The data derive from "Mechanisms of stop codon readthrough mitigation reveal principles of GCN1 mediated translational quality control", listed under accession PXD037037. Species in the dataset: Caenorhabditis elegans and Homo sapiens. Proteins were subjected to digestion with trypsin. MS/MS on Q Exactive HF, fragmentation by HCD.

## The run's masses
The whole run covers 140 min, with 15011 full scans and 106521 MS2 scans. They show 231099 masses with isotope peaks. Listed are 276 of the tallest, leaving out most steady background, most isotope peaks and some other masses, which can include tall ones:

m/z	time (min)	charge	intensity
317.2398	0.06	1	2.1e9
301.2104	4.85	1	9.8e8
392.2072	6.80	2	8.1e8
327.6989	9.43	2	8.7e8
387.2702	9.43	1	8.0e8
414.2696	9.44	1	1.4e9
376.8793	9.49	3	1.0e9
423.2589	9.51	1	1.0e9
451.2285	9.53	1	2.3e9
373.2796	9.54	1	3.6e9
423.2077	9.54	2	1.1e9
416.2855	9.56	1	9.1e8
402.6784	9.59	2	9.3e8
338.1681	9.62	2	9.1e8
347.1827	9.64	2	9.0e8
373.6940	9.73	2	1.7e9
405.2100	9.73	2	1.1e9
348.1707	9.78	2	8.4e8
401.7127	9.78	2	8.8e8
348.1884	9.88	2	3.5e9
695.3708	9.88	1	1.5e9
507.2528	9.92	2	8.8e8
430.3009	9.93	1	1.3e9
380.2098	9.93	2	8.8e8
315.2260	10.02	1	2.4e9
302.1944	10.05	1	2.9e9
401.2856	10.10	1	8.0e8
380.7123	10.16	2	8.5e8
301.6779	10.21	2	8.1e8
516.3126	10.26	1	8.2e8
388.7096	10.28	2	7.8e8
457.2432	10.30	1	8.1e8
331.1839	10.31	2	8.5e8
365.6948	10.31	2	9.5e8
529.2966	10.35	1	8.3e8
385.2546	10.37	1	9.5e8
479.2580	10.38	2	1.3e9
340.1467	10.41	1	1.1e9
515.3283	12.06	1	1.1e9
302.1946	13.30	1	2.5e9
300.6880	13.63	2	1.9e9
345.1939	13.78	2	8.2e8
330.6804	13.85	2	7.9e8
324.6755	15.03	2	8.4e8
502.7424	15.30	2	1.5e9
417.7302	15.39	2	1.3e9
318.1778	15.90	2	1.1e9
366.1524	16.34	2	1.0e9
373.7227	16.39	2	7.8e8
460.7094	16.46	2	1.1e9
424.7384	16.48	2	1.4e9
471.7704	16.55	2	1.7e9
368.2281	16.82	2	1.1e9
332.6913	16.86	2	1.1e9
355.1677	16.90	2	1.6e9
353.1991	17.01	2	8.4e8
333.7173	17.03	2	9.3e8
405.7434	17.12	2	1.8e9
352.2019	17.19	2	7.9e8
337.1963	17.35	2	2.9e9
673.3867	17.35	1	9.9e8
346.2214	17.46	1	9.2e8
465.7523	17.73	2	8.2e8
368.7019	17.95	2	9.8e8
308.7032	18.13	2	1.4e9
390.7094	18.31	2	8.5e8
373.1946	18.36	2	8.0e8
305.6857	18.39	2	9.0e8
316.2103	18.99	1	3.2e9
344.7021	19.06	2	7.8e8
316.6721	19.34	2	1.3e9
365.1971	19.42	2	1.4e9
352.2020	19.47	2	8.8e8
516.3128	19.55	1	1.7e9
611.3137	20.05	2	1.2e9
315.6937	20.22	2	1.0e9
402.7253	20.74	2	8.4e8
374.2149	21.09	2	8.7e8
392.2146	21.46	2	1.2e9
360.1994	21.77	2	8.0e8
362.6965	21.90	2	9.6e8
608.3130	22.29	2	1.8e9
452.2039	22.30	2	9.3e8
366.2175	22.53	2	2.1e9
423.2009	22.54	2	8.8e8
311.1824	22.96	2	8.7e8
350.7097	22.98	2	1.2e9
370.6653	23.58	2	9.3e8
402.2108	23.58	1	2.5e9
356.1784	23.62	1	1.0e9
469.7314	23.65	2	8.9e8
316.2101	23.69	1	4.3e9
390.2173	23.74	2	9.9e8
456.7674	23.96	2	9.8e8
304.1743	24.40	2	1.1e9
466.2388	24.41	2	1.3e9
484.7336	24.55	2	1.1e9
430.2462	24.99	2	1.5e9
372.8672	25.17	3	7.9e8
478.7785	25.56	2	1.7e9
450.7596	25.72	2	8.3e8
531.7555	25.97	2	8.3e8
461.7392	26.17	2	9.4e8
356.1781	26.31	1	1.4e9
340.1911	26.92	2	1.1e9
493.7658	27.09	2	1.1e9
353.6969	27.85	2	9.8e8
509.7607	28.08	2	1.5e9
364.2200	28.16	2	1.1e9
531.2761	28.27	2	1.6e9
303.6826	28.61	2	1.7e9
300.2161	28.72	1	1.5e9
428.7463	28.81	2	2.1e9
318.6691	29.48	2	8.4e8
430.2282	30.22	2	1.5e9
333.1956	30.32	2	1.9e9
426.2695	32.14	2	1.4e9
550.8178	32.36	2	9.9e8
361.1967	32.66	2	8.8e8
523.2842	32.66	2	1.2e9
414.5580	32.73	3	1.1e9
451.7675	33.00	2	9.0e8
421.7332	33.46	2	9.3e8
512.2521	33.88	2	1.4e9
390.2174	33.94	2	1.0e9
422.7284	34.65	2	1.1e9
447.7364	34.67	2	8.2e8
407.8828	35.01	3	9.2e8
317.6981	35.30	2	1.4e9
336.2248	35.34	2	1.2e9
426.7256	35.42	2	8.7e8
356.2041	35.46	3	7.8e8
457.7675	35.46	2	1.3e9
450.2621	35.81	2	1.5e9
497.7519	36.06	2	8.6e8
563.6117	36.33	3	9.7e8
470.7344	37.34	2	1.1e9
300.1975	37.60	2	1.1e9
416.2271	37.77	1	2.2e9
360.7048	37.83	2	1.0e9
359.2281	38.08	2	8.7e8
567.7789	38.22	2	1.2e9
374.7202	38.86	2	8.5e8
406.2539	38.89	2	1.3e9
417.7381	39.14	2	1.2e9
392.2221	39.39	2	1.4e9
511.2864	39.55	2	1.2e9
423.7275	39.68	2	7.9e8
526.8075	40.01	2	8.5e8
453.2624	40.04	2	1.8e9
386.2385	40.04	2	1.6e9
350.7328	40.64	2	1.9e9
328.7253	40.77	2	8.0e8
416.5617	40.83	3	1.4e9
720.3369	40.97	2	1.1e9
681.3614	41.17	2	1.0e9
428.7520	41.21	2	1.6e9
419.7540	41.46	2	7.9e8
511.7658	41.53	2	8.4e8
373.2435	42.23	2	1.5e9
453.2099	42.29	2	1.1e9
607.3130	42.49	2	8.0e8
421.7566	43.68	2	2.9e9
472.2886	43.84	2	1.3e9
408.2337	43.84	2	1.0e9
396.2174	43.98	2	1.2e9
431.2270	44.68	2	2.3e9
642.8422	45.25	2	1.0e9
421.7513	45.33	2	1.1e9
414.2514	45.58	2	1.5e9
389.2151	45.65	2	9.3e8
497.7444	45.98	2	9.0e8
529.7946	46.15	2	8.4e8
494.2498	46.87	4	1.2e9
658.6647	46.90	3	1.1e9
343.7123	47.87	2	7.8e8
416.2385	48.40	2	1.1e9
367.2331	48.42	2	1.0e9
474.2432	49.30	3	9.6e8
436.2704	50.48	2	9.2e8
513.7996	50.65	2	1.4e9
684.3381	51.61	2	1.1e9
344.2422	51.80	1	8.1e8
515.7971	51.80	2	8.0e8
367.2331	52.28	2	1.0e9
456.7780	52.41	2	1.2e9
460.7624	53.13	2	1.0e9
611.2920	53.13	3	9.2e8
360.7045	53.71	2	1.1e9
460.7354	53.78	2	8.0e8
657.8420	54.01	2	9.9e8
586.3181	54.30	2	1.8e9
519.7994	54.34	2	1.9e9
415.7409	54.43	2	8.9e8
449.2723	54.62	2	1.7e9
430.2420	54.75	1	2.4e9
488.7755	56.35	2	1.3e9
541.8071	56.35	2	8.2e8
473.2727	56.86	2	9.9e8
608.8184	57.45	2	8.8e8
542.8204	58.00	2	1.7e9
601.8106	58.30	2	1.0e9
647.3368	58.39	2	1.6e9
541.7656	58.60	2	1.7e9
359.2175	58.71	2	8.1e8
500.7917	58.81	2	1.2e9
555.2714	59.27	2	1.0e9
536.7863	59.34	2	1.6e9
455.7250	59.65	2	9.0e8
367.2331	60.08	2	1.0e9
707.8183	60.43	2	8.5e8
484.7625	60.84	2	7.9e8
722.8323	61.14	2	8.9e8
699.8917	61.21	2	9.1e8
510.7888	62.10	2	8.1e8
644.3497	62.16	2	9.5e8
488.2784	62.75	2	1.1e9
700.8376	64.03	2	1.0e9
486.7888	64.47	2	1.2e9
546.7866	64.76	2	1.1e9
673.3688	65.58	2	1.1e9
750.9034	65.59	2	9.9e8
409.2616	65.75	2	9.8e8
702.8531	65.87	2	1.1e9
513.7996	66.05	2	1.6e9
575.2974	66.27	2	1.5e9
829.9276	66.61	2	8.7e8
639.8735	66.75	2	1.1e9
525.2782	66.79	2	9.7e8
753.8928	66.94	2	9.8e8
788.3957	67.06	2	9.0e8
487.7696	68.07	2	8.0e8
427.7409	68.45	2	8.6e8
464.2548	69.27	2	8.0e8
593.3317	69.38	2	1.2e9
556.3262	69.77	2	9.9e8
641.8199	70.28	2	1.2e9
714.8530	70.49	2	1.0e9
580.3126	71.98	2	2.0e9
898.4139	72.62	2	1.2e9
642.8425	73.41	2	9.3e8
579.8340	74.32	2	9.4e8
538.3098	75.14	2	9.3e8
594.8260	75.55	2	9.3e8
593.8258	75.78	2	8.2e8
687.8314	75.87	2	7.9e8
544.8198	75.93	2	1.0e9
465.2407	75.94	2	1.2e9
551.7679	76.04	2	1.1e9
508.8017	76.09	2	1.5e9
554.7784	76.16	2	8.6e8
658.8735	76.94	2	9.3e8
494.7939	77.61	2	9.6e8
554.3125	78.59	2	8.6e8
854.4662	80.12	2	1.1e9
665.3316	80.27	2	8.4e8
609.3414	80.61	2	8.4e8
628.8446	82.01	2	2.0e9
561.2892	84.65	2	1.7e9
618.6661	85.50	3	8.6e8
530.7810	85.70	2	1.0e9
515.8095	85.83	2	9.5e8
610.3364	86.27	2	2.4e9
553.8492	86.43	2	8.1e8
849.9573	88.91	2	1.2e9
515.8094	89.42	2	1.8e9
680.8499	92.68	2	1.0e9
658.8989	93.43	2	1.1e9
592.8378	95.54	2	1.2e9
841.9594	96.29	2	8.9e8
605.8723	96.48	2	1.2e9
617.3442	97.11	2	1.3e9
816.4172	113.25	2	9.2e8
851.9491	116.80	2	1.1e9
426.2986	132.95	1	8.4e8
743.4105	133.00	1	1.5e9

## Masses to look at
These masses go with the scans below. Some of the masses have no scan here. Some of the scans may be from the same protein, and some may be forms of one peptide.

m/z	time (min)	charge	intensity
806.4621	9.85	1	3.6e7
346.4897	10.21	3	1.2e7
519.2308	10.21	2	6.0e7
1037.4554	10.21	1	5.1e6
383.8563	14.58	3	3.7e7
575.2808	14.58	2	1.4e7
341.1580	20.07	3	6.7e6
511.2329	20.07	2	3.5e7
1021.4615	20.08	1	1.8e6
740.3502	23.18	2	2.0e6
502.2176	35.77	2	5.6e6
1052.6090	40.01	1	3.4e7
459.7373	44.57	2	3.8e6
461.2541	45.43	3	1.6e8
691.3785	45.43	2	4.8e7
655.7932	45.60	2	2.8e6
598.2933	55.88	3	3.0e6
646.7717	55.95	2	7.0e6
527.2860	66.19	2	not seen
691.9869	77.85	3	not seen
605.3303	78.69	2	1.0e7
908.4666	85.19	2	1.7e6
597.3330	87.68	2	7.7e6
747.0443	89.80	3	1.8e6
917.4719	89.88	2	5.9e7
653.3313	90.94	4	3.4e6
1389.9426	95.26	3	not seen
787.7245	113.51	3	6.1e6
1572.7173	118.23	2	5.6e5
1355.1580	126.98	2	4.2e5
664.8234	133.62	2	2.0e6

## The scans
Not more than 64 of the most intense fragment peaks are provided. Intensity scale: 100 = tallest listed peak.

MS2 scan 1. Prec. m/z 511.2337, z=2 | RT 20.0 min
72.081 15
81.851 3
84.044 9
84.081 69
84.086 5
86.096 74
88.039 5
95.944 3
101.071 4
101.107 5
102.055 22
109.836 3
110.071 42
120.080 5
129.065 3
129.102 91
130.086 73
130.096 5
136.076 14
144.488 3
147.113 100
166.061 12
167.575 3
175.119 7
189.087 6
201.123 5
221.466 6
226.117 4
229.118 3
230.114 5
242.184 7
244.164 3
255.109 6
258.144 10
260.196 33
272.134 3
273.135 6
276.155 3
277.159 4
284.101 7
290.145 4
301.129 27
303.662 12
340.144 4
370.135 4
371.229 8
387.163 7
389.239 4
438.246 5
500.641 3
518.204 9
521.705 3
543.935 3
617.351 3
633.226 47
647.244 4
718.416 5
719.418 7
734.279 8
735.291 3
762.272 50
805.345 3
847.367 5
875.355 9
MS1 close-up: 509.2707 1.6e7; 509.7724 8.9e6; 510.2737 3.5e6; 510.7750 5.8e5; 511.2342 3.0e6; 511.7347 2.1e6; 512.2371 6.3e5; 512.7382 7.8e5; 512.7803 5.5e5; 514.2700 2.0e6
Labelled peaks: 147.11 is y1, 260.20 is y2, 389.24 is y3, 272.13 is b2, 387.16 is b3, 518.20 is b4, 633.23 is b5, 762.27 is b6, 875.36 is b7, 129.10 is y1-H2O, 130.09 is y1-NH3, 242.18 is y2-H2O, 371.23 is y3-H2O, 255.11 is b2-NH3, 370.14 is b3-NH3, 88.04 is a1, 734.28 is a6, 84.04 is imm. E-H2O, 84.08 is imm. K-NH3, 86.10 is imm. L/I, 101.11 is imm. K, 102.06 is imm. E
Suggested sequence: DRDMDELK (99%)
From: Sodium/potassium-transporting ATPase subunit alpha-1 (ATP1A1, P05023, Homo sapiens)

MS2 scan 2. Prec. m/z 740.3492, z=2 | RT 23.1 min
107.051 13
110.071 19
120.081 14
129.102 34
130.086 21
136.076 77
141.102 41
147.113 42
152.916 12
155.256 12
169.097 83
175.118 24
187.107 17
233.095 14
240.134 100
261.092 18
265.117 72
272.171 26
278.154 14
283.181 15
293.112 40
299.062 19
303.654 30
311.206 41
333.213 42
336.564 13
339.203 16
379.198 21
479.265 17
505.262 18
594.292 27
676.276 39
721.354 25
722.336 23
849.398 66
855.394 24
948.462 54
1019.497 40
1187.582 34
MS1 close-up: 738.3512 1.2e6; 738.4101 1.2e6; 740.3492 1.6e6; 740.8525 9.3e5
Labelled peaks: 147.11 is y1, 333.21 is y2, 505.26 is y4, 849.40 is y7, 948.46 is y8, 1019.50 is y9, 1187.58 is y11, 594.29 is y11(2+), 293.11 is b2, 129.10 is y1-H2O, 130.09 is y1-NH3, 265.12 is a2, 141.10 is int(PA-CO), 169.10 is int(PA), 187.11 is int(VS), 240.13 is int(PAA), 339.20 is int(PAAV), 136.08 is imm. Y
Suggested sequence: YEPAAVSEQGDK[+58.0055]K (75%)
From: Sodium/potassium-transporting ATPase subunit alpha-1 (ATP1A1, P05023, Homo sapiens), if the peptide is right

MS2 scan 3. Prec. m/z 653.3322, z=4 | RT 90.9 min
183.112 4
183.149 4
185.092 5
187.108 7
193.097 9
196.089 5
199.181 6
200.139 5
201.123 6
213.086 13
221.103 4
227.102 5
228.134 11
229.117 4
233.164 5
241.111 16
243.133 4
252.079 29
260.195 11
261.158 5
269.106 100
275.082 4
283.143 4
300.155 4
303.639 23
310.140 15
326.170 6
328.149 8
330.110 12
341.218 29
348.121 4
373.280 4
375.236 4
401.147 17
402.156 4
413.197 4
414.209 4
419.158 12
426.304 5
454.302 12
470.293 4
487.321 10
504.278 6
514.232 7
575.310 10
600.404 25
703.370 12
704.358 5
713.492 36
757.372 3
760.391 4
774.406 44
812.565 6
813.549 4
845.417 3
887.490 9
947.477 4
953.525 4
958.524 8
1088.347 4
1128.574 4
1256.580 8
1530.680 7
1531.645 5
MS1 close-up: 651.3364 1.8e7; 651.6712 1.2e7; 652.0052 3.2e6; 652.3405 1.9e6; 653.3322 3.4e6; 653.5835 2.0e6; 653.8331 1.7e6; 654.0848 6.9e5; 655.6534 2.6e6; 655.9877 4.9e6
Labelled peaks: 260.20 is y2, 373.28 is y3, 487.32 is y4, 600.40 is y5, 713.49 is y6, 812.57 is y7, 269.11 is b2, 470.29 is y4-NH3, 241.11 is a2, 326.17 is int(PDL), 341.22 is int(LIN), 454.30 is int(LINL)
Suggested sequence: MHPDLSPHLHTEEC[+57.0215]NVLINLLK (90%)
From: COX assembly mitochondrial protein 2 homolog (CMC2, Q9NRP2, Homo sapiens)

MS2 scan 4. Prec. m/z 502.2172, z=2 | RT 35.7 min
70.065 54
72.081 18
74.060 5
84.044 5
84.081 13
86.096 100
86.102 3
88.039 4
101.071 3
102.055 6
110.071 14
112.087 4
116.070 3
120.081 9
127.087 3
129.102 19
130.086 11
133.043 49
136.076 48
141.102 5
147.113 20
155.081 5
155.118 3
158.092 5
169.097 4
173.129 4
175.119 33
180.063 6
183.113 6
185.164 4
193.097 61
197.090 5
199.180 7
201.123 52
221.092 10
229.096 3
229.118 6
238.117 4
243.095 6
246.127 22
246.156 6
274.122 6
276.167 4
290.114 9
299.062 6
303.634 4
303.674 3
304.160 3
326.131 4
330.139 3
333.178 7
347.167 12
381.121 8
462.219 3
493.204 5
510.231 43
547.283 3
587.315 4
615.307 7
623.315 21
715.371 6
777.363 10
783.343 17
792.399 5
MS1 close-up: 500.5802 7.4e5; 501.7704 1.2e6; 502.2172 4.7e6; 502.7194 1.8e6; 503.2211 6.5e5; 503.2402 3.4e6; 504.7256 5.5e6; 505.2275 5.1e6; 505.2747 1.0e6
Labelled peaks: 175.12 is y1, 347.17 is y3, 510.23 is y4, 623.32 is y5, 783.34 is y6, 221.09 is b2, 381.12 is b3, 158.09 is y1-NH3, 330.14 is y3-NH3, 193.10 is a2, 246.13 is int(C[+57.0215]I-CO), 274.12 is int(C[+57.0215]I), 86.10 is imm. L/I, 88.04 is imm. D, 112.09 is imm. R-NH3, 133.04 is imm. C(cam), 136.08 is imm. Y
Suggested sequence: GYC[+57.0215]IYGDR (99%)
From: E3 ubiquitin-protein ligase makorin-1 (MKRN1, Q9UHC7, Homo sapiens)

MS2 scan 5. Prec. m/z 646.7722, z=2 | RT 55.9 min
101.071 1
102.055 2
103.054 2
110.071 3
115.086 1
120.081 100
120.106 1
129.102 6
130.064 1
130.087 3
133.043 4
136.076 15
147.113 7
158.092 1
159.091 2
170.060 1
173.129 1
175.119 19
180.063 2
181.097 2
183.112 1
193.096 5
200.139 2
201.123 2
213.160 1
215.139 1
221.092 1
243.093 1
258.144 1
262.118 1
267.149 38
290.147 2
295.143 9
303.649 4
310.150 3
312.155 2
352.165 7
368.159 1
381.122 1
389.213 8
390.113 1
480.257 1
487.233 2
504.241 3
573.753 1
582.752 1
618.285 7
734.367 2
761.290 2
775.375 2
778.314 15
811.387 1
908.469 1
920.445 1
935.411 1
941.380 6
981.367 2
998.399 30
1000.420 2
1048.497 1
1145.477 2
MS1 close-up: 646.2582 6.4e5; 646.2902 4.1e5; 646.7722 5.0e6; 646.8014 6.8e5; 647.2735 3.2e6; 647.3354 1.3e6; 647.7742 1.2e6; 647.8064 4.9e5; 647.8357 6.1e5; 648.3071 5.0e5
Labelled peaks: 175.12 is y1, 290.15 is y2, 389.21 is y3, 504.24 is y4, 618.29 is y5, 778.31 is y6, 941.38 is y7, 998.40 is y8, 1145.48 is y9, 295.14 is b2, 352.17 is b3, 158.09 is y1-NH3, 761.29 is y6-NH3, 981.37 is y8-NH3, 267.15 is a2, 193.10 is int(GY-CO), 221.09 is int(GY), 368.16 is int(FGY), 381.12 is int(GYC[+57.0215]), 120.08 is imm. F, 133.04 is imm. C(cam), 136.08 is imm. Y
Suggested sequence: FFGYC[+57.0215]NDVDR (99%)
From: COX assembly mitochondrial protein 2 homolog (CMC2, Q9NRP2, Homo sapiens)

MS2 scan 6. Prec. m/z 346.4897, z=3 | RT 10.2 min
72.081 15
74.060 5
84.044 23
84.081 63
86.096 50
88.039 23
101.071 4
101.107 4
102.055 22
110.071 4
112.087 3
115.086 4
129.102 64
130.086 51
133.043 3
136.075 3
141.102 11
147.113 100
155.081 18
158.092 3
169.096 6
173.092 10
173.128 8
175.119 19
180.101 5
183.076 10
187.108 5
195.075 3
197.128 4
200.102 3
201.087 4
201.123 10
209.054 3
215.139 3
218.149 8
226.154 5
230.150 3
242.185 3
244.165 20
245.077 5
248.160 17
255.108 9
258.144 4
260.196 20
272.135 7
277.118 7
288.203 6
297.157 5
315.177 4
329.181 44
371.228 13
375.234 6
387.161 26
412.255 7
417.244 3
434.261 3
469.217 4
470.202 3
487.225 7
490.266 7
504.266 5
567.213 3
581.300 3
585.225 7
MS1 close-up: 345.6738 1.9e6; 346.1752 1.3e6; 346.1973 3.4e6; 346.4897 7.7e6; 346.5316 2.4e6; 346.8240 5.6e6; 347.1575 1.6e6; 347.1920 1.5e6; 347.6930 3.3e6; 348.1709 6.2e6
Relative to scan 1, the neutral mass is about 15.99 Da heavier. Shared peaks include scan 1's b2, b3, y1 and y2.
Labelled peaks: 147.11 is y1, 74.06 is y1(2+), 260.20 is y2, 504.27 is y4, 272.14 is b2, 387.16 is b3, 129.10 is y1-H2O, 130.09 is y1-NH3, 242.19 is y2-H2O, 371.23 is y3-H2O, 255.11 is b2-NH3, 470.20 is b4-CH4SO, 585.23 is b5-CH4SO, 88.04 is a1, 84.04 is imm. E-H2O, 84.08 is imm. K-NH3, 86.10 is imm. L/I, 101.11 is imm. K, 102.06 is imm. E, 112.09 is imm. R-NH3
Suggested sequence: DRDM[+15.9949]DELK (99%)
From: Sodium/potassium-transporting ATPase subunit alpha-1 (ATP1A1, P05023, Homo sapiens)

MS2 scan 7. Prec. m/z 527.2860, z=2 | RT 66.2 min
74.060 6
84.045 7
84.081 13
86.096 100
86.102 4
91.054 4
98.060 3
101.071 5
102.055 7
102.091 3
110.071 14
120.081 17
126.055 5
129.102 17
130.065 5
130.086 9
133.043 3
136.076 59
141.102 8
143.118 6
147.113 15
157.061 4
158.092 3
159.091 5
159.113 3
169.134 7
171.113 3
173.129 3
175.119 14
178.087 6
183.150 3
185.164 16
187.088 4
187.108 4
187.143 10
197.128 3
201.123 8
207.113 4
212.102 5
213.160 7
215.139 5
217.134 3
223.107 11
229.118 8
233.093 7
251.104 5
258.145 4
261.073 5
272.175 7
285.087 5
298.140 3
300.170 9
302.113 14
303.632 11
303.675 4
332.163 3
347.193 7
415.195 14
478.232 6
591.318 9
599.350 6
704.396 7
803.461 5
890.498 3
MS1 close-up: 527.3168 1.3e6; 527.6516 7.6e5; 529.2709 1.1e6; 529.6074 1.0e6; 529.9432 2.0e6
Labelled peaks: 147.11 is y1, 347.19 is y3, 478.23 is y4, 591.32 is y5, 704.40 is y6, 803.46 is y7, 890.50 is y8, 251.10 is b2, 129.10 is y1-H2O, 130.09 is y1-NH3, 258.15 is y2-H2O, 233.09 is b2-H2O, 332.16 is b3-H2O, 223.11 is a2, 159.11 is int(SV-CO), 185.16 is int(VL-CO), 187.11 is int(SV), 213.16 is int(VL), 84.05 is imm. E-H2O, 84.08 is imm. K-NH3, 86.10 is imm. L/I, 102.06 is imm. E, 136.08 is imm. Y
Suggested sequence: YSVLIMAEK (99%)
From: Prostaglandin F2 receptor negative regulator (PTGFRN, Q9P2B2, Homo sapiens)

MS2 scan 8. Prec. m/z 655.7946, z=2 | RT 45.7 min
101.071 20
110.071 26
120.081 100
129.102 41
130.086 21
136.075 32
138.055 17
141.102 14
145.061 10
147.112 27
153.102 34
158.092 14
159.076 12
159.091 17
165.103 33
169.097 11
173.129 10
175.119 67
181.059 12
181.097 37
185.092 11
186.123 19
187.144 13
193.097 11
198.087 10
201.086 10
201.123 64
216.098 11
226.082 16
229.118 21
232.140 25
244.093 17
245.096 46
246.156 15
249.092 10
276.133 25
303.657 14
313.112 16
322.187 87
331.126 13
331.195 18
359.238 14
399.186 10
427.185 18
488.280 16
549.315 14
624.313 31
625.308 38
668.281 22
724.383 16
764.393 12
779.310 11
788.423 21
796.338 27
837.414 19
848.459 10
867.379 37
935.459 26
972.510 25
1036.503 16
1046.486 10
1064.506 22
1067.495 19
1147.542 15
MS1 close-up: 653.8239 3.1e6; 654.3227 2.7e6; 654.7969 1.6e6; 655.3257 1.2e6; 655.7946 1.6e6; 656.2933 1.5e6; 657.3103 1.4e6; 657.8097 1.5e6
Labelled peaks: 175.12 is y1, 322.19 is y2, 668.28 is y5, 796.34 is y6, 867.38 is y7, 1067.50 is y9, 244.09 is b2, 331.13 is b3, 158.09 is y1-NH3, 779.31 is y6-NH3, 226.08 is b2-H2O, 313.11 is b3-H2O, 427.19 is b4-NH3, 101.07 is a1, 216.10 is a2, 120.08 is imm. F
Suggested sequence: QDSLAQC[+57.0215]ADFR (99%)
From: Protein HIRA (HIRA, P54198, Homo sapiens)

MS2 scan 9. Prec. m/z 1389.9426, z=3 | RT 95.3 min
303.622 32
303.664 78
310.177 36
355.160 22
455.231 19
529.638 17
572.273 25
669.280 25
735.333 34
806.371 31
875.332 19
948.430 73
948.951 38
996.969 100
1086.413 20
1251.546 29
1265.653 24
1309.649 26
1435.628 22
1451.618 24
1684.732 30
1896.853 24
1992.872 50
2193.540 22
Labelled peaks: 310.18 is y2, 572.27 is y4, 735.33 is y5, 806.37 is y6, 1251.55 is y11, 948.43 is y17(2+), 996.97 is y18(2+), 1684.73 is y15-NH3, 355.16 is int(PEQ), 455.23 is int(PPPY)
Suggested sequence: YQQLQNEEESGEPEQAAGDAPPPYSSISAESAAYFDYK picked at isotope +1 (40%); else YQQLQN[+0.9840]EEESGEPEQAAGDAPPPYSSISAESAAYFDYK (10%)
A deamidated peptide is hard to tell from a heavier isotope of the unmodified one.
From: NEDD4 family-interacting protein 1 (NDFIP1, Q9BT67, Homo sapiens), if the peptide is right

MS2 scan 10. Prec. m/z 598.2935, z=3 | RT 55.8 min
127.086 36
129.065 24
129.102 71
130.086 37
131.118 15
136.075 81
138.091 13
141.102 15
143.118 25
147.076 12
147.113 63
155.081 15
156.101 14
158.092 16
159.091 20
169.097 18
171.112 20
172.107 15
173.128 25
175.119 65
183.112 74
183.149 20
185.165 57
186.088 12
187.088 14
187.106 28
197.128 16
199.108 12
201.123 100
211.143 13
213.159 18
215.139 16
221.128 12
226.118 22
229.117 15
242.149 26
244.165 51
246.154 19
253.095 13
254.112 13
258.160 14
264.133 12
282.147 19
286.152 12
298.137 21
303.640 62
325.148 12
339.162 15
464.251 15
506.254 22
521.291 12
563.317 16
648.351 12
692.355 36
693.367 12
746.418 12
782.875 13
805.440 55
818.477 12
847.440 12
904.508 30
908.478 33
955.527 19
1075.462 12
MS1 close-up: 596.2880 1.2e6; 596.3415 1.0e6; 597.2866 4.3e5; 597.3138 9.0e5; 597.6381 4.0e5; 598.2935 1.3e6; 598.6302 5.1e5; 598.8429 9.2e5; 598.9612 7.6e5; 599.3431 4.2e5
Labelled peaks: 175.12 is y1, 506.25 is y4, 692.36 is y5, 805.44 is y6, 904.51 is y7, 521.29 is y8(2+), 782.88 is y13(2+), 229.12 is b2, 158.09 is y1-NH3, 298.14 is b3-H2O, 201.12 is a2
Suggested sequence: EVSSSFDHVIK[+58.0055]ETTR (75%)
From: Mitochondrial carrier homolog 2 (MTCH2, Q9Y6C9, Homo sapiens), if the peptide is right

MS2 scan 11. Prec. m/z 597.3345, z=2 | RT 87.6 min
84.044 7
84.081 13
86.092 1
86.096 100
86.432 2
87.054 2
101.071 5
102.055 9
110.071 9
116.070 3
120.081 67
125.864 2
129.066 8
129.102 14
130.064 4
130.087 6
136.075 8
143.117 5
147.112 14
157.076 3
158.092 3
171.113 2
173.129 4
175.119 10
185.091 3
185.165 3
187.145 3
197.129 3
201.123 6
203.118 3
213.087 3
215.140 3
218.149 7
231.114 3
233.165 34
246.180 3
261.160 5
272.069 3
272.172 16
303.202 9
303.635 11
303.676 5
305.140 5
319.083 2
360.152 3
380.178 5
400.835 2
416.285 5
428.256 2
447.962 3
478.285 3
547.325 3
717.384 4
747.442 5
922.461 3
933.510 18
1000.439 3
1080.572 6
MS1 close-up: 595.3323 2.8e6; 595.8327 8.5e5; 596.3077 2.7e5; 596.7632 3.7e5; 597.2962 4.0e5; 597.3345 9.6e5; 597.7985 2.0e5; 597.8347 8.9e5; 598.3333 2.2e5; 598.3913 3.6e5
Labelled peaks: 147.11 is y1, 246.18 is y2, 303.20 is y3, 416.29 is y4, 547.33 is y5, 747.44 is y7, 933.51 is y9, 1080.57 is y10, 261.16 is b2, 129.10 is y1-H2O, 130.09 is y1-NH3, 233.17 is a2, 143.12 is int(IG-CO), 171.11 is int(IG), 173.13 is int(SI-CO), 201.12 is int(SI), 84.04 is imm. E-H2O, 84.08 is imm. K-NH3, 86.10 is imm. L/I, 102.06 is imm. E, 120.08 is imm. F
Suggested sequence: IFGESIMIGVK (99%)
From: Nucleoporin NUP35 (NUP35, Q8NFH5, Homo sapiens)

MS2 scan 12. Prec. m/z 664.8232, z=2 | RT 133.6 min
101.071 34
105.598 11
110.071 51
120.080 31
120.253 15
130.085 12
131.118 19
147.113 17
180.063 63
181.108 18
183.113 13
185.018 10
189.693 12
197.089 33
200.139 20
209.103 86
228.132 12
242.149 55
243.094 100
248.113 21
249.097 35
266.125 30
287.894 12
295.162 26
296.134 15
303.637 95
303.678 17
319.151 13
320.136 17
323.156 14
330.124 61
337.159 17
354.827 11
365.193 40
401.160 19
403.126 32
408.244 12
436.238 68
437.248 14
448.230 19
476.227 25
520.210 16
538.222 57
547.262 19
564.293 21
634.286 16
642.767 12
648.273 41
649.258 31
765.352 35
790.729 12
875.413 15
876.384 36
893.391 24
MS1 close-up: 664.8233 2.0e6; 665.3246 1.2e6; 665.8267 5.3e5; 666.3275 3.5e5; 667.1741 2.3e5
Labelled peaks: 147.11 is y1, 875.41 is y6, 228.13 is b2, 365.19 is b3, 893.39 is b7, 130.09 is y1-NH3, 876.38 is b7-NH3, 200.14 is a2, 101.07 is imm. Q, 110.07 is imm. H, 120.08 is imm. F
Suggested sequence: VQHSFYMRMK picked at isotope +2 (35%)
From: Inositol 1,4,5-trisphosphate receptor itr-1 (itr-1, Q9Y0A1, Caenorhabditis elegans), if the peptide is right

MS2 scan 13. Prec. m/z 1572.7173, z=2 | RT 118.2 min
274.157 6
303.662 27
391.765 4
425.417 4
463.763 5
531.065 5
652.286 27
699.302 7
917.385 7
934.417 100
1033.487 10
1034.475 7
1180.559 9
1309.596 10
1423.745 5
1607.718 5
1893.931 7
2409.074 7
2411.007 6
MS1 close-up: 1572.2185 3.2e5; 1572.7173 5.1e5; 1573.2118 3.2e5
Labelled peaks: 652.29 is y5, 934.42 is y8, 1033.49 is y9, 1180.56 is y10, 1309.60 is y11, 2409.07 is y22, 917.39 is y8-NH3
Suggested sequence: NSNFATVGAGSEDWVNAIEFVPGQPYC[+57.0215]GR picked at isotope +2 (45%); else N[+0.9840]SNFATVGAGSEDWVNAIEFVPGQPYC[+57.0215]GR picked at isotope +1 (5%); else NSN[+0.9840]FATVGAGSEDWVNAIEFVPGQPYC[+57.0215]GR picked at isotope +1 (5%)
A deamidated peptide is hard to tell from a heavier isotope of the unmodified one.
From: E3 ubiquitin-protein ligase makorin-1 (MKRN1, Q9UHC7, Homo sapiens), if the peptide is right

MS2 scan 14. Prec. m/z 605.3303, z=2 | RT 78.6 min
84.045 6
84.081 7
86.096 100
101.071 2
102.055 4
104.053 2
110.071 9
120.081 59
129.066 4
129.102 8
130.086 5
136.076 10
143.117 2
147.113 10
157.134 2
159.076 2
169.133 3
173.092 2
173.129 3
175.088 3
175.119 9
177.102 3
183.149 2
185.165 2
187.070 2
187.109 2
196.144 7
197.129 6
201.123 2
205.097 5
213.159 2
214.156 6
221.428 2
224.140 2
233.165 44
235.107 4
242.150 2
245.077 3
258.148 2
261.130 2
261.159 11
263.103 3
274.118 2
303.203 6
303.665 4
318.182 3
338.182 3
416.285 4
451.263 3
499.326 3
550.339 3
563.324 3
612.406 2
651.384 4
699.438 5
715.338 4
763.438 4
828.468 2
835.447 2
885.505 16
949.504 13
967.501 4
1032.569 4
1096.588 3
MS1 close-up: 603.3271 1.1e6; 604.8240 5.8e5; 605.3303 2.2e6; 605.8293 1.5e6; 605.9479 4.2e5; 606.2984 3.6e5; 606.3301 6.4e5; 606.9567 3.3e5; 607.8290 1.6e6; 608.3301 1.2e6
Relative to scan 11, this peptide measures about 15.99 Da heavier. The peaks in common include that scan's b2, y1, y3 and y4. Shifted by that mass: that scan's y5 to 563.32, y7 to 763.44, y9 to 949.50, y10 to 1096.59.
Labelled peaks: 147.11 is y1, 303.20 is y3, 416.29 is y4, 563.32 is y5, 763.44 is y7, 949.50 is y9, 1096.59 is y10, 261.16 is b2, 318.18 is b3, 129.10 is y1-H2O, 130.09 is y1-NH3, 499.33 is y5-CH4SO, 612.41 is y6-CH4SO, 699.44 is y7-CH4SO, 885.51 is y9-CH4SO, 1032.57 is y10-CH4SO, 233.17 is a2, 159.08 is int(GE-CO), 173.13 is int(SI-CO), 177.10 is int(FG-CO), 187.07 is int(GE), 201.12 is int(SI), 205.10 is int(FG), 84.05 is imm. E-H2O, 84.08 is imm. K-NH3, 86.10 is imm. L/I, 102.06 is imm. E, 104.05 is imm. M, 120.08 is imm. F
Suggested sequence: IFGESIM[+15.9949]IGVK (99%)
From: Nucleoporin NUP35 (NUP35, Q8NFH5, Homo sapiens)

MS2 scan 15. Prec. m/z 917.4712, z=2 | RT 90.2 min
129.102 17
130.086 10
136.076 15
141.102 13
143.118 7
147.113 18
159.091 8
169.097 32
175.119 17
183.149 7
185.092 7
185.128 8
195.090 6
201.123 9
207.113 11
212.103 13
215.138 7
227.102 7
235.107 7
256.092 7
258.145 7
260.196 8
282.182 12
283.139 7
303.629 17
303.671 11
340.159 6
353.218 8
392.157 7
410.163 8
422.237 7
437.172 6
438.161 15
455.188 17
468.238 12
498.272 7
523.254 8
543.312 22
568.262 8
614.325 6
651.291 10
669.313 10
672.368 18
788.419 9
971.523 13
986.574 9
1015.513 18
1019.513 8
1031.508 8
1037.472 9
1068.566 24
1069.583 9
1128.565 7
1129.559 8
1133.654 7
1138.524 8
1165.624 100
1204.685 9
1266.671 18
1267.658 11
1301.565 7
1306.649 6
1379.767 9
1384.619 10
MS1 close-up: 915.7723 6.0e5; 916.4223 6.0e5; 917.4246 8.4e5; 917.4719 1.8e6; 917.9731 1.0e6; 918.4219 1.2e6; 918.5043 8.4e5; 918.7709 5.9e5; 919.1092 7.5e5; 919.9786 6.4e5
Labelled peaks: 147.11 is y1, 260.20 is y2, 672.37 is y5, 971.52 is y8, 1068.57 is y9, 1165.62 is y10, 1266.67 is y11, 1379.77 is y12, 455.19 is b5, 568.26 is b6, 669.31 is b7, 129.10 is y1-H2O, 130.09 is y1-NH3, 437.17 is b5-H2O, 438.16 is b5-NH3, 283.14 is int(PNA), 340.16 is int(GPNA), 159.09 is imm. W
Suggested sequence: DGPNALTPPPTTPEWIK (99%)
From: Sodium/potassium-transporting ATPase subunit alpha-1 (ATP1A1, P05023, Homo sapiens)

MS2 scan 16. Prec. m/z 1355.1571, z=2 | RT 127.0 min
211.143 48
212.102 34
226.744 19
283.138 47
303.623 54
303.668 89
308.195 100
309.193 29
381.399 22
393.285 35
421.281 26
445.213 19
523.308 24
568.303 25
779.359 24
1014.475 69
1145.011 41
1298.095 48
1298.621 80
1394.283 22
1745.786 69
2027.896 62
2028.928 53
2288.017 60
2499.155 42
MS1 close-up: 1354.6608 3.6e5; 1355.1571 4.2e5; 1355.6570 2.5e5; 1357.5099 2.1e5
Labelled peaks: 1014.48 is y8, 1745.79 is y14, 2027.90 is y17, 2288.02 is y19, 1298.10 is y22(2+), 211.14 is b2, 308.20 is b3, 421.28 is b4, 393.29 is a4, 212.10 is int(PN), 283.14 is int(PNA)
Suggested sequence: LPPIPYPNAPC[+57.0215]FNNVAEYESFLR picked at isotope +1 (85%)
From: U7 snRNA-associated Sm-like protein LSm11 (LSM11, P83369, Homo sapiens)

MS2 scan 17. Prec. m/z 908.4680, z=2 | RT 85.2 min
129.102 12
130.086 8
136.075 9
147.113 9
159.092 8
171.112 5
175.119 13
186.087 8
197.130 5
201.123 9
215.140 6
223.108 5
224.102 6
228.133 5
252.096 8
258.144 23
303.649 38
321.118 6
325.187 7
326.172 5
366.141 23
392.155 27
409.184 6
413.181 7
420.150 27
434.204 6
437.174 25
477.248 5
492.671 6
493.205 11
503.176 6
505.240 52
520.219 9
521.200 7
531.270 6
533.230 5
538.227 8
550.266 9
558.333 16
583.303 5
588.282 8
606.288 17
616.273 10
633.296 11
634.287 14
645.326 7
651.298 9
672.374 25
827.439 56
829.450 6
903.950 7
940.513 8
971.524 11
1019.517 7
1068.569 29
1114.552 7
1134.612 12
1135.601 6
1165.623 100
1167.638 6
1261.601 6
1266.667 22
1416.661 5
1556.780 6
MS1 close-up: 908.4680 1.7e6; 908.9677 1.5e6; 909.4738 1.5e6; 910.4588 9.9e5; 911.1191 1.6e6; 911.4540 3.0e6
Compared with scan 15, the neutral mass is about 18.01 Da lighter. Shared peaks include that scan's y1, y5, y8, y9, y10 and y11. Moved by the same mass: that scan's b5 to 437.17, b6 to 550.27, b7 to 651.30.
Labelled peaks: 147.11 is y1, 672.37 is y5, 971.52 is y8, 1068.57 is y9, 1165.62 is y10, 1266.67 is y11, 252.10 is b3, 366.14 is b4, 437.17 is b5, 550.27 is b6, 651.30 is b7, 129.10 is y1-H2O, 130.09 is y1-NH3, 420.15 is b5-NH3, 533.23 is b6-NH3, 633.30 is b7-H2O, 634.29 is b7-NH3, 224.10 is a3, 409.18 is a5, 186.09 is int(NA), 197.13 is int(LT-H2O), 215.14 is int(LT), 413.18 is int(PEW), 159.09 is imm. W
Suggested sequence: D[-18.0106]GPNALTPPPTTPEWIK (85%)
From: Sodium/potassium-transporting ATPase subunit alpha-1 (ATP1A1, P05023, Homo sapiens)

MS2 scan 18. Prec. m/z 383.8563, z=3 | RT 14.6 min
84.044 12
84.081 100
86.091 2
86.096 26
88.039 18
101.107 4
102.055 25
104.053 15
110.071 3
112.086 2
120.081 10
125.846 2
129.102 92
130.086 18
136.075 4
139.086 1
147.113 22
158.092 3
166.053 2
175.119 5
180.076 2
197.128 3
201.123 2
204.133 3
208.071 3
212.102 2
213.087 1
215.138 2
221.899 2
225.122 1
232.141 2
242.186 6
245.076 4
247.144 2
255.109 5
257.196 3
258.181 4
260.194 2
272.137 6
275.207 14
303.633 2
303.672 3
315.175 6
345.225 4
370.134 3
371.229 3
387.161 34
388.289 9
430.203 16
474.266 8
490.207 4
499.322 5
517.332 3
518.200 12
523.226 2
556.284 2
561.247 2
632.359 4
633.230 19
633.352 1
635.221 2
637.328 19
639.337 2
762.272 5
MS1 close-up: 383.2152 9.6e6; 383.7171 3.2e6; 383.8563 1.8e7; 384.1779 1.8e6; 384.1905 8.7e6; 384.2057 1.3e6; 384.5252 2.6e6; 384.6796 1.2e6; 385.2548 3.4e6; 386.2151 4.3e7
Against scan 1, the neutral mass is about 128.09 Da heavier. The peaks in common include scan 1's b2, b3, b4, b5, b6 and y1. Shifted by that mass: that scan's y2 to 388.29 (y3 here), y3 to 517.33 (y4 here).
Labelled peaks: 147.11 is y1, 275.21 is y2, 388.29 is y3, 517.33 is y4, 632.36 is y5, 272.14 is b2, 387.16 is b3, 518.20 is b4, 633.23 is b5, 762.27 is b6, 129.10 is y1-H2O, 130.09 is y1-NH3, 257.20 is y2-H2O, 258.18 is y2-NH3, 499.32 is y4-H2O, 255.11 is b2-NH3, 370.13 is b3-NH3, 88.04 is a1, 490.21 is a4, 371.23 is int(ELK), 84.04 is imm. E-H2O, 84.08 is imm. K-NH3, 86.10 is imm. L/I, 101.11 is imm. K, 102.06 is imm. E, 104.05 is imm. M, 112.09 is imm. R-NH3
Suggested sequence: DRDMDELKK (99%)
From: Sodium/potassium-transporting ATPase subunit alpha-1 (ATP1A1, P05023, Homo sapiens)

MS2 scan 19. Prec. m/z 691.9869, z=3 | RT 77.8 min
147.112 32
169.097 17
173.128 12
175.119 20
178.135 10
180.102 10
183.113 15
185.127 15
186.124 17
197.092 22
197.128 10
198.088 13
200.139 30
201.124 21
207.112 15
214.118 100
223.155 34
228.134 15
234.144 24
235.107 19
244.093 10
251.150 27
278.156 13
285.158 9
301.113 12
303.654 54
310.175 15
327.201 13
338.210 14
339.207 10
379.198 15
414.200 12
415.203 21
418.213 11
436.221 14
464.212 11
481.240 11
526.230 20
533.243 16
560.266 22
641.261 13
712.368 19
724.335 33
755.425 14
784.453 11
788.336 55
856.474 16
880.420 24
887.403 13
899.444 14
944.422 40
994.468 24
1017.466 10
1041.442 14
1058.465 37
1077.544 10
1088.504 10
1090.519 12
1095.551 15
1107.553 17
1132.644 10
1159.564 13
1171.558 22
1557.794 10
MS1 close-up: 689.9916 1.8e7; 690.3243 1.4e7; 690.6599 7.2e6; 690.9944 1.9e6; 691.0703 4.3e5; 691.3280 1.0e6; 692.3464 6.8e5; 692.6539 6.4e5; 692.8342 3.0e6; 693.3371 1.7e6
Labelled peaks: 147.11 is y1, 310.18 is y2, 712.37 is y6, 1017.47 is y9, 1088.50 is y10, 1095.55 is y11-CH4SO
Suggested sequence: GAEDDLNTVAAGTM[+15.9949]TGMLYK (90%)
From: Mitochondrial import inner membrane translocase subunit Tim23 (TIMM23, O14925, Homo sapiens) (or a close relative)

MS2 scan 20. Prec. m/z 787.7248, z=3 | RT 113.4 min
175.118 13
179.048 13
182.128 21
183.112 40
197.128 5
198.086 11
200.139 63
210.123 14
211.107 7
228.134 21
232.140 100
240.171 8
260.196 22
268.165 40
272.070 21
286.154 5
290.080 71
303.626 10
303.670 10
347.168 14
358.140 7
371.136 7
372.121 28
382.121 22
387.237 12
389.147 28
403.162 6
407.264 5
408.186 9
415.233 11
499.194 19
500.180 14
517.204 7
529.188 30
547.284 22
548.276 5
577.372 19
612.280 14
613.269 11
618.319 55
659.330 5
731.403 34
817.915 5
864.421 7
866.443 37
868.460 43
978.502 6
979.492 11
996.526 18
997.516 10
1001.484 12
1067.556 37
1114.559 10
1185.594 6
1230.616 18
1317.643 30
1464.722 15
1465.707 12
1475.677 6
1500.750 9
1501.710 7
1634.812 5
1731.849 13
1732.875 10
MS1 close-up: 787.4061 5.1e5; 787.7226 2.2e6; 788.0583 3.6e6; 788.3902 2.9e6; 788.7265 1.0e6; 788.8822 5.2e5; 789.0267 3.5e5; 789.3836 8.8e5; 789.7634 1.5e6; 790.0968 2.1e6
Labelled peaks: 175.12 is y1, 232.14 is y2, 347.17 is y3, 547.28 is y5, 618.32 is y6, 731.40 is y7, 868.46 is y8, 996.53 is y9, 1067.56 is y10, 1230.62 is y11, 1317.64 is y12, 659.33 is y12(2+), 1464.72 is y13, 1634.81 is y15, 817.92 is y15(2+), 866.44 is y16(2+), 228.13 is b2, 517.20 is b4, 978.50 is y9-H2O, 979.49 is y9-NH3, 210.12 is b2-H2O, 211.11 is b2-NH3, 371.14 is b3-NH3, 499.19 is b4-H2O, 500.18 is b4-NH3, 612.28 is b5-H2O, 613.27 is b5-NH3, 1475.68 is b13-H2O, 200.14 is a2, 268.17 is int(LPG), 290.08 is int(C[+57.0215]Q[+0.9840]), 389.15 is int(VC[+57.0215]Q[+0.9840]), 403.16 is int(C[+57.0215]Q[+0.9840]L), 415.23 is int(PGLF)
Suggested sequence: QVC[+57.0215]Q[+0.9840]LPGLFSYAQHIASIDGR (70%); else Q[+0.9840]VC[+57.0215]QLPGLFSYAQHIASIDGR (25%)
The fragments leave the site open.
From: Mitochondrial carrier homolog 2 (MTCH2, Q9Y6C9, Homo sapiens)

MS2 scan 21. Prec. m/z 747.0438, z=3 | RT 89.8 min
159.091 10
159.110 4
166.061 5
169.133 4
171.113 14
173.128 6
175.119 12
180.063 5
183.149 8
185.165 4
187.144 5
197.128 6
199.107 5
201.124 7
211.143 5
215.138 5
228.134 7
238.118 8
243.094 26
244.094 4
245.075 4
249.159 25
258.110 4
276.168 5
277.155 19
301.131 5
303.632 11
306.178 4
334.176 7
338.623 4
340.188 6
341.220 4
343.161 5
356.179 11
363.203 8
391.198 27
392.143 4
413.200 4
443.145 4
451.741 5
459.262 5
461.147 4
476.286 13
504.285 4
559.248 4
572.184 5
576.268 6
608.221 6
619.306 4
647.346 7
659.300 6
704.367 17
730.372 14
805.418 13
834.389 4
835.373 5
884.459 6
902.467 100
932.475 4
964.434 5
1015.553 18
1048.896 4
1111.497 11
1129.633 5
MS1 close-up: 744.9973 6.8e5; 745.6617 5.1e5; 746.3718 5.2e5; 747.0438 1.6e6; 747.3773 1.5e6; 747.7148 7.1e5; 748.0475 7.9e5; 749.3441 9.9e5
Labelled peaks: 175.12 is y1, 276.17 is y2, 647.35 is y5, 704.37 is y6, 805.42 is y7, 902.47 is y8, 451.74 is y8(2+), 1015.55 is y9, 932.48 is y16(2+), 277.16 is b2, 504.29 is b4, 619.31 is b5, 835.37 is b7, 964.43 is b8, 1111.50 is b9, 884.46 is y8-H2O, 249.16 is a2, 476.29 is a4, 171.11 is int(PT-CO), 183.15 is int(LP-CO), 199.11 is int(PT), 211.14 is int(LP), 228.13 is int(VQ), 244.09 is int(QD), 245.08 is int(DE), 341.22 is int(LVQ), 343.16 is int(VQD), 392.14 is int(DEF)
Suggested sequence: YLVQDTDEFILPTGANK[+58.0055]TR (70%)
From: Mitochondrial import inner membrane translocase subunit Tim23 (TIMM23, O14925, Homo sapiens), if the peptide is right

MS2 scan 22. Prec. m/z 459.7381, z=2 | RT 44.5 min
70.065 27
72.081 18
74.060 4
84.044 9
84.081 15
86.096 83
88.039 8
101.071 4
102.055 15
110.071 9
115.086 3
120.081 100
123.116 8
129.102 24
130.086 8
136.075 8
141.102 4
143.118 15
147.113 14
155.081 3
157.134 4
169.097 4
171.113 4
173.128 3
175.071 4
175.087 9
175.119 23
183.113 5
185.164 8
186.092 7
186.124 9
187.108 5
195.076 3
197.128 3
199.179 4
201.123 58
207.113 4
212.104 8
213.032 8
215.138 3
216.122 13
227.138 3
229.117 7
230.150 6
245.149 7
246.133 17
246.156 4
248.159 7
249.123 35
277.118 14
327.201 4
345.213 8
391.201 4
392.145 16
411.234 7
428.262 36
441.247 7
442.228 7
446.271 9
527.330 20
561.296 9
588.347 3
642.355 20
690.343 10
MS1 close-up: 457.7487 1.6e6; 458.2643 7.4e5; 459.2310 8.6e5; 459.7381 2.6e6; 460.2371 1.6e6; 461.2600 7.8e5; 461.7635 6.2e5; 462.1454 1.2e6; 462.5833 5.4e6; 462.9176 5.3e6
Labelled peaks: 175.12 is y1, 428.26 is y4, 527.33 is y5, 642.36 is y6, 277.12 is b2, 392.15 is b3, 411.23 is y4-NH3, 249.12 is a2, 70.07 is imm. P, 72.08 is imm. V, 84.04 is imm. E-H2O, 88.04 is imm. D, 102.06 is imm. E, 120.08 is imm. F
Suggested sequence: FEDVPGVR (98%)
From: Anion exchange protein 2 (SLC4A2, P04920, Homo sapiens)

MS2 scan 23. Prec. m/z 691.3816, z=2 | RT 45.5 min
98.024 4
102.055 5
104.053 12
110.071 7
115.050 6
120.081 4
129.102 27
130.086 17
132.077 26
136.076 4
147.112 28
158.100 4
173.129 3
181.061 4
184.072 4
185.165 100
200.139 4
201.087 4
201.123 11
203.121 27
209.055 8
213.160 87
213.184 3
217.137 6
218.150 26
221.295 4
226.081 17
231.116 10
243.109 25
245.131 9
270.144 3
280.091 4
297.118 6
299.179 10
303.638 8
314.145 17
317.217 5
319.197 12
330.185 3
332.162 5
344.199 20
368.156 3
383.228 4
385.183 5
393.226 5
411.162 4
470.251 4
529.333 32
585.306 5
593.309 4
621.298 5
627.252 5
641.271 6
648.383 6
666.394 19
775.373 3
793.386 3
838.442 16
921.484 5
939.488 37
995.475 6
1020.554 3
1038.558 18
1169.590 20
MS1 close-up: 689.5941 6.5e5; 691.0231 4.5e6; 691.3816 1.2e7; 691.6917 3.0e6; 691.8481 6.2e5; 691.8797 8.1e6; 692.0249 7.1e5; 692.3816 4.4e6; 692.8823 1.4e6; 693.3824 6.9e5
Labelled peaks: 147.11 is y1, 218.15 is y2, 319.20 is y3, 529.33 is y5, 666.39 is y6, 838.44 is y8, 939.49 is y9, 470.25 is y9(2+), 1038.56 is y10, 1169.59 is y11, 585.31 is y11(2+), 213.16 is b2, 344.20 is b3, 129.10 is y1-H2O, 130.09 is y1-NH3, 200.14 is y2-H2O, 201.12 is y2-NH3, 648.38 is y6-H2O, 921.48 is y9-H2O, 1020.55 is y10-H2O, 185.17 is a2, 203.12 is int(MV-CO), 217.14 is int(IM-CO), 231.12 is int(MV), 245.13 is int(IM), 332.16 is int(MVT), 383.23 is int(PITA), 411.16 is int(TGDH), 104.05 is imm. M, 110.07 is imm. H
Suggested sequence: VIMVTGDHPITAK (90%)
From: Sodium/potassium-transporting ATPase subunit alpha-1 (ATP1A1, P05023, Homo sapiens) (or a close relative)

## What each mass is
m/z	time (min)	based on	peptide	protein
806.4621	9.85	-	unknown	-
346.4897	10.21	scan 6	DRDM[+15.9949]DELK	ATP1A1
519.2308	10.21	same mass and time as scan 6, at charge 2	DRDM[+15.9949]DELK	ATP1A1
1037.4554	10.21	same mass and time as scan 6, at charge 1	DRDM[+15.9949]DELK	ATP1A1
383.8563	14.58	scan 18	DRDMDELKK	ATP1A1
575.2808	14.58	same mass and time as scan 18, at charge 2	DRDMDELKK	ATP1A1
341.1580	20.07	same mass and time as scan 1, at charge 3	DRDMDELK	ATP1A1
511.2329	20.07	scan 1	DRDMDELK	ATP1A1
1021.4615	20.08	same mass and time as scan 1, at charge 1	DRDMDELK	ATP1A1
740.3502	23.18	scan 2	YEPAAVSEQGDK[+58.0055]K (uncertain)	ATP1A1, if the peptide is right
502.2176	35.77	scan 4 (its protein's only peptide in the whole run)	GYC[+57.0215]IYGDR	MKRN1 (rests on one peptide)
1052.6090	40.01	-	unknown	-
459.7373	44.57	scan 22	FEDVPGVR	SLC4A2
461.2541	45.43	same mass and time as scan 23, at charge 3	VIMVTGDHPITAK	ATP1A1 (or a close relative)
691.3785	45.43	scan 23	VIMVTGDHPITAK	ATP1A1 (or a close relative)
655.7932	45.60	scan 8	QDSLAQC[+57.0215]ADFR	HIRA
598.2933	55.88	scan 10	EVSSSFDHVIK[+58.0055]ETTR (uncertain)	MTCH2, if the peptide is right
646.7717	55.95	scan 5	FFGYC[+57.0215]NDVDR	CMC2
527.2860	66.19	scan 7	YSVLIMAEK	PTGFRN
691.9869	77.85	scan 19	GAEDDLNTVAAGTM[+15.9949]TGMLYK	TIMM23 (or a close relative)
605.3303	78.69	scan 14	IFGESIM[+15.9949]IGVK	NUP35
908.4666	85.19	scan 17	D[-18.0106]GPNALTPPPTTPEWIK	ATP1A1
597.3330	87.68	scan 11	IFGESIMIGVK	NUP35
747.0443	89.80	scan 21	YLVQDTDEFILPTGANK[+58.0055]TR (uncertain)	TIMM23, if the peptide is right
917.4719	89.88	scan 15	DGPNALTPPPTTPEWIK	ATP1A1
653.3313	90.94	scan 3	MHPDLSPHLHTEEC[+57.0215]NVLINLLK	CMC2
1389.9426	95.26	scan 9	YQQLQNEEESGEPEQAAGDAPPPYSSISAESAAYFDYK picked at isotope +1 (only a guess)	NDFIP1, if the peptide is right
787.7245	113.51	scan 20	QVC[+57.0215]Q[+0.9840]LPGLFSYAQHIASIDGR (site uncertain)	MTCH2
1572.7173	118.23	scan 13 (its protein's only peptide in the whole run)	NSNFATVGAGSEDWVNAIEFVPGQPYC[+57.0215]GR picked at isotope +2 (only a guess)	MKRN1, if the peptide is right (rests on one peptide)
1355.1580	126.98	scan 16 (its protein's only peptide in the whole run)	LPPIPYPNAPC[+57.0215]FNNVAEYESFLR picked at isotope +1	LSM11 (rests on one peptide)
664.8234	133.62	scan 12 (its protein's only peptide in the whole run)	VQHSFYMRMK picked at isotope +2 (only a guess)	itr-1, if the peptide is right (rests on one peptide)

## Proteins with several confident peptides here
- Scans 1, 6, 15, 17, 18 and 23: 4 peptides of Sodium/potassium-transporting ATPase subunit alpha-1 (ATP1A1, P05023, Homo sapiens). These scans cover residues 29-37, 75-91 and 613-625 of its 1023 residues. 1 of the peptides could also come from a close relative. Scan 2 may belong here too.
- Scans 3 and 5: 2 peptides of COX assembly mitochondrial protein 2 homolog (CMC2, Q9NRP2, Homo sapiens). These scans cover residues 1-22 and 33-42 of its 79 residues.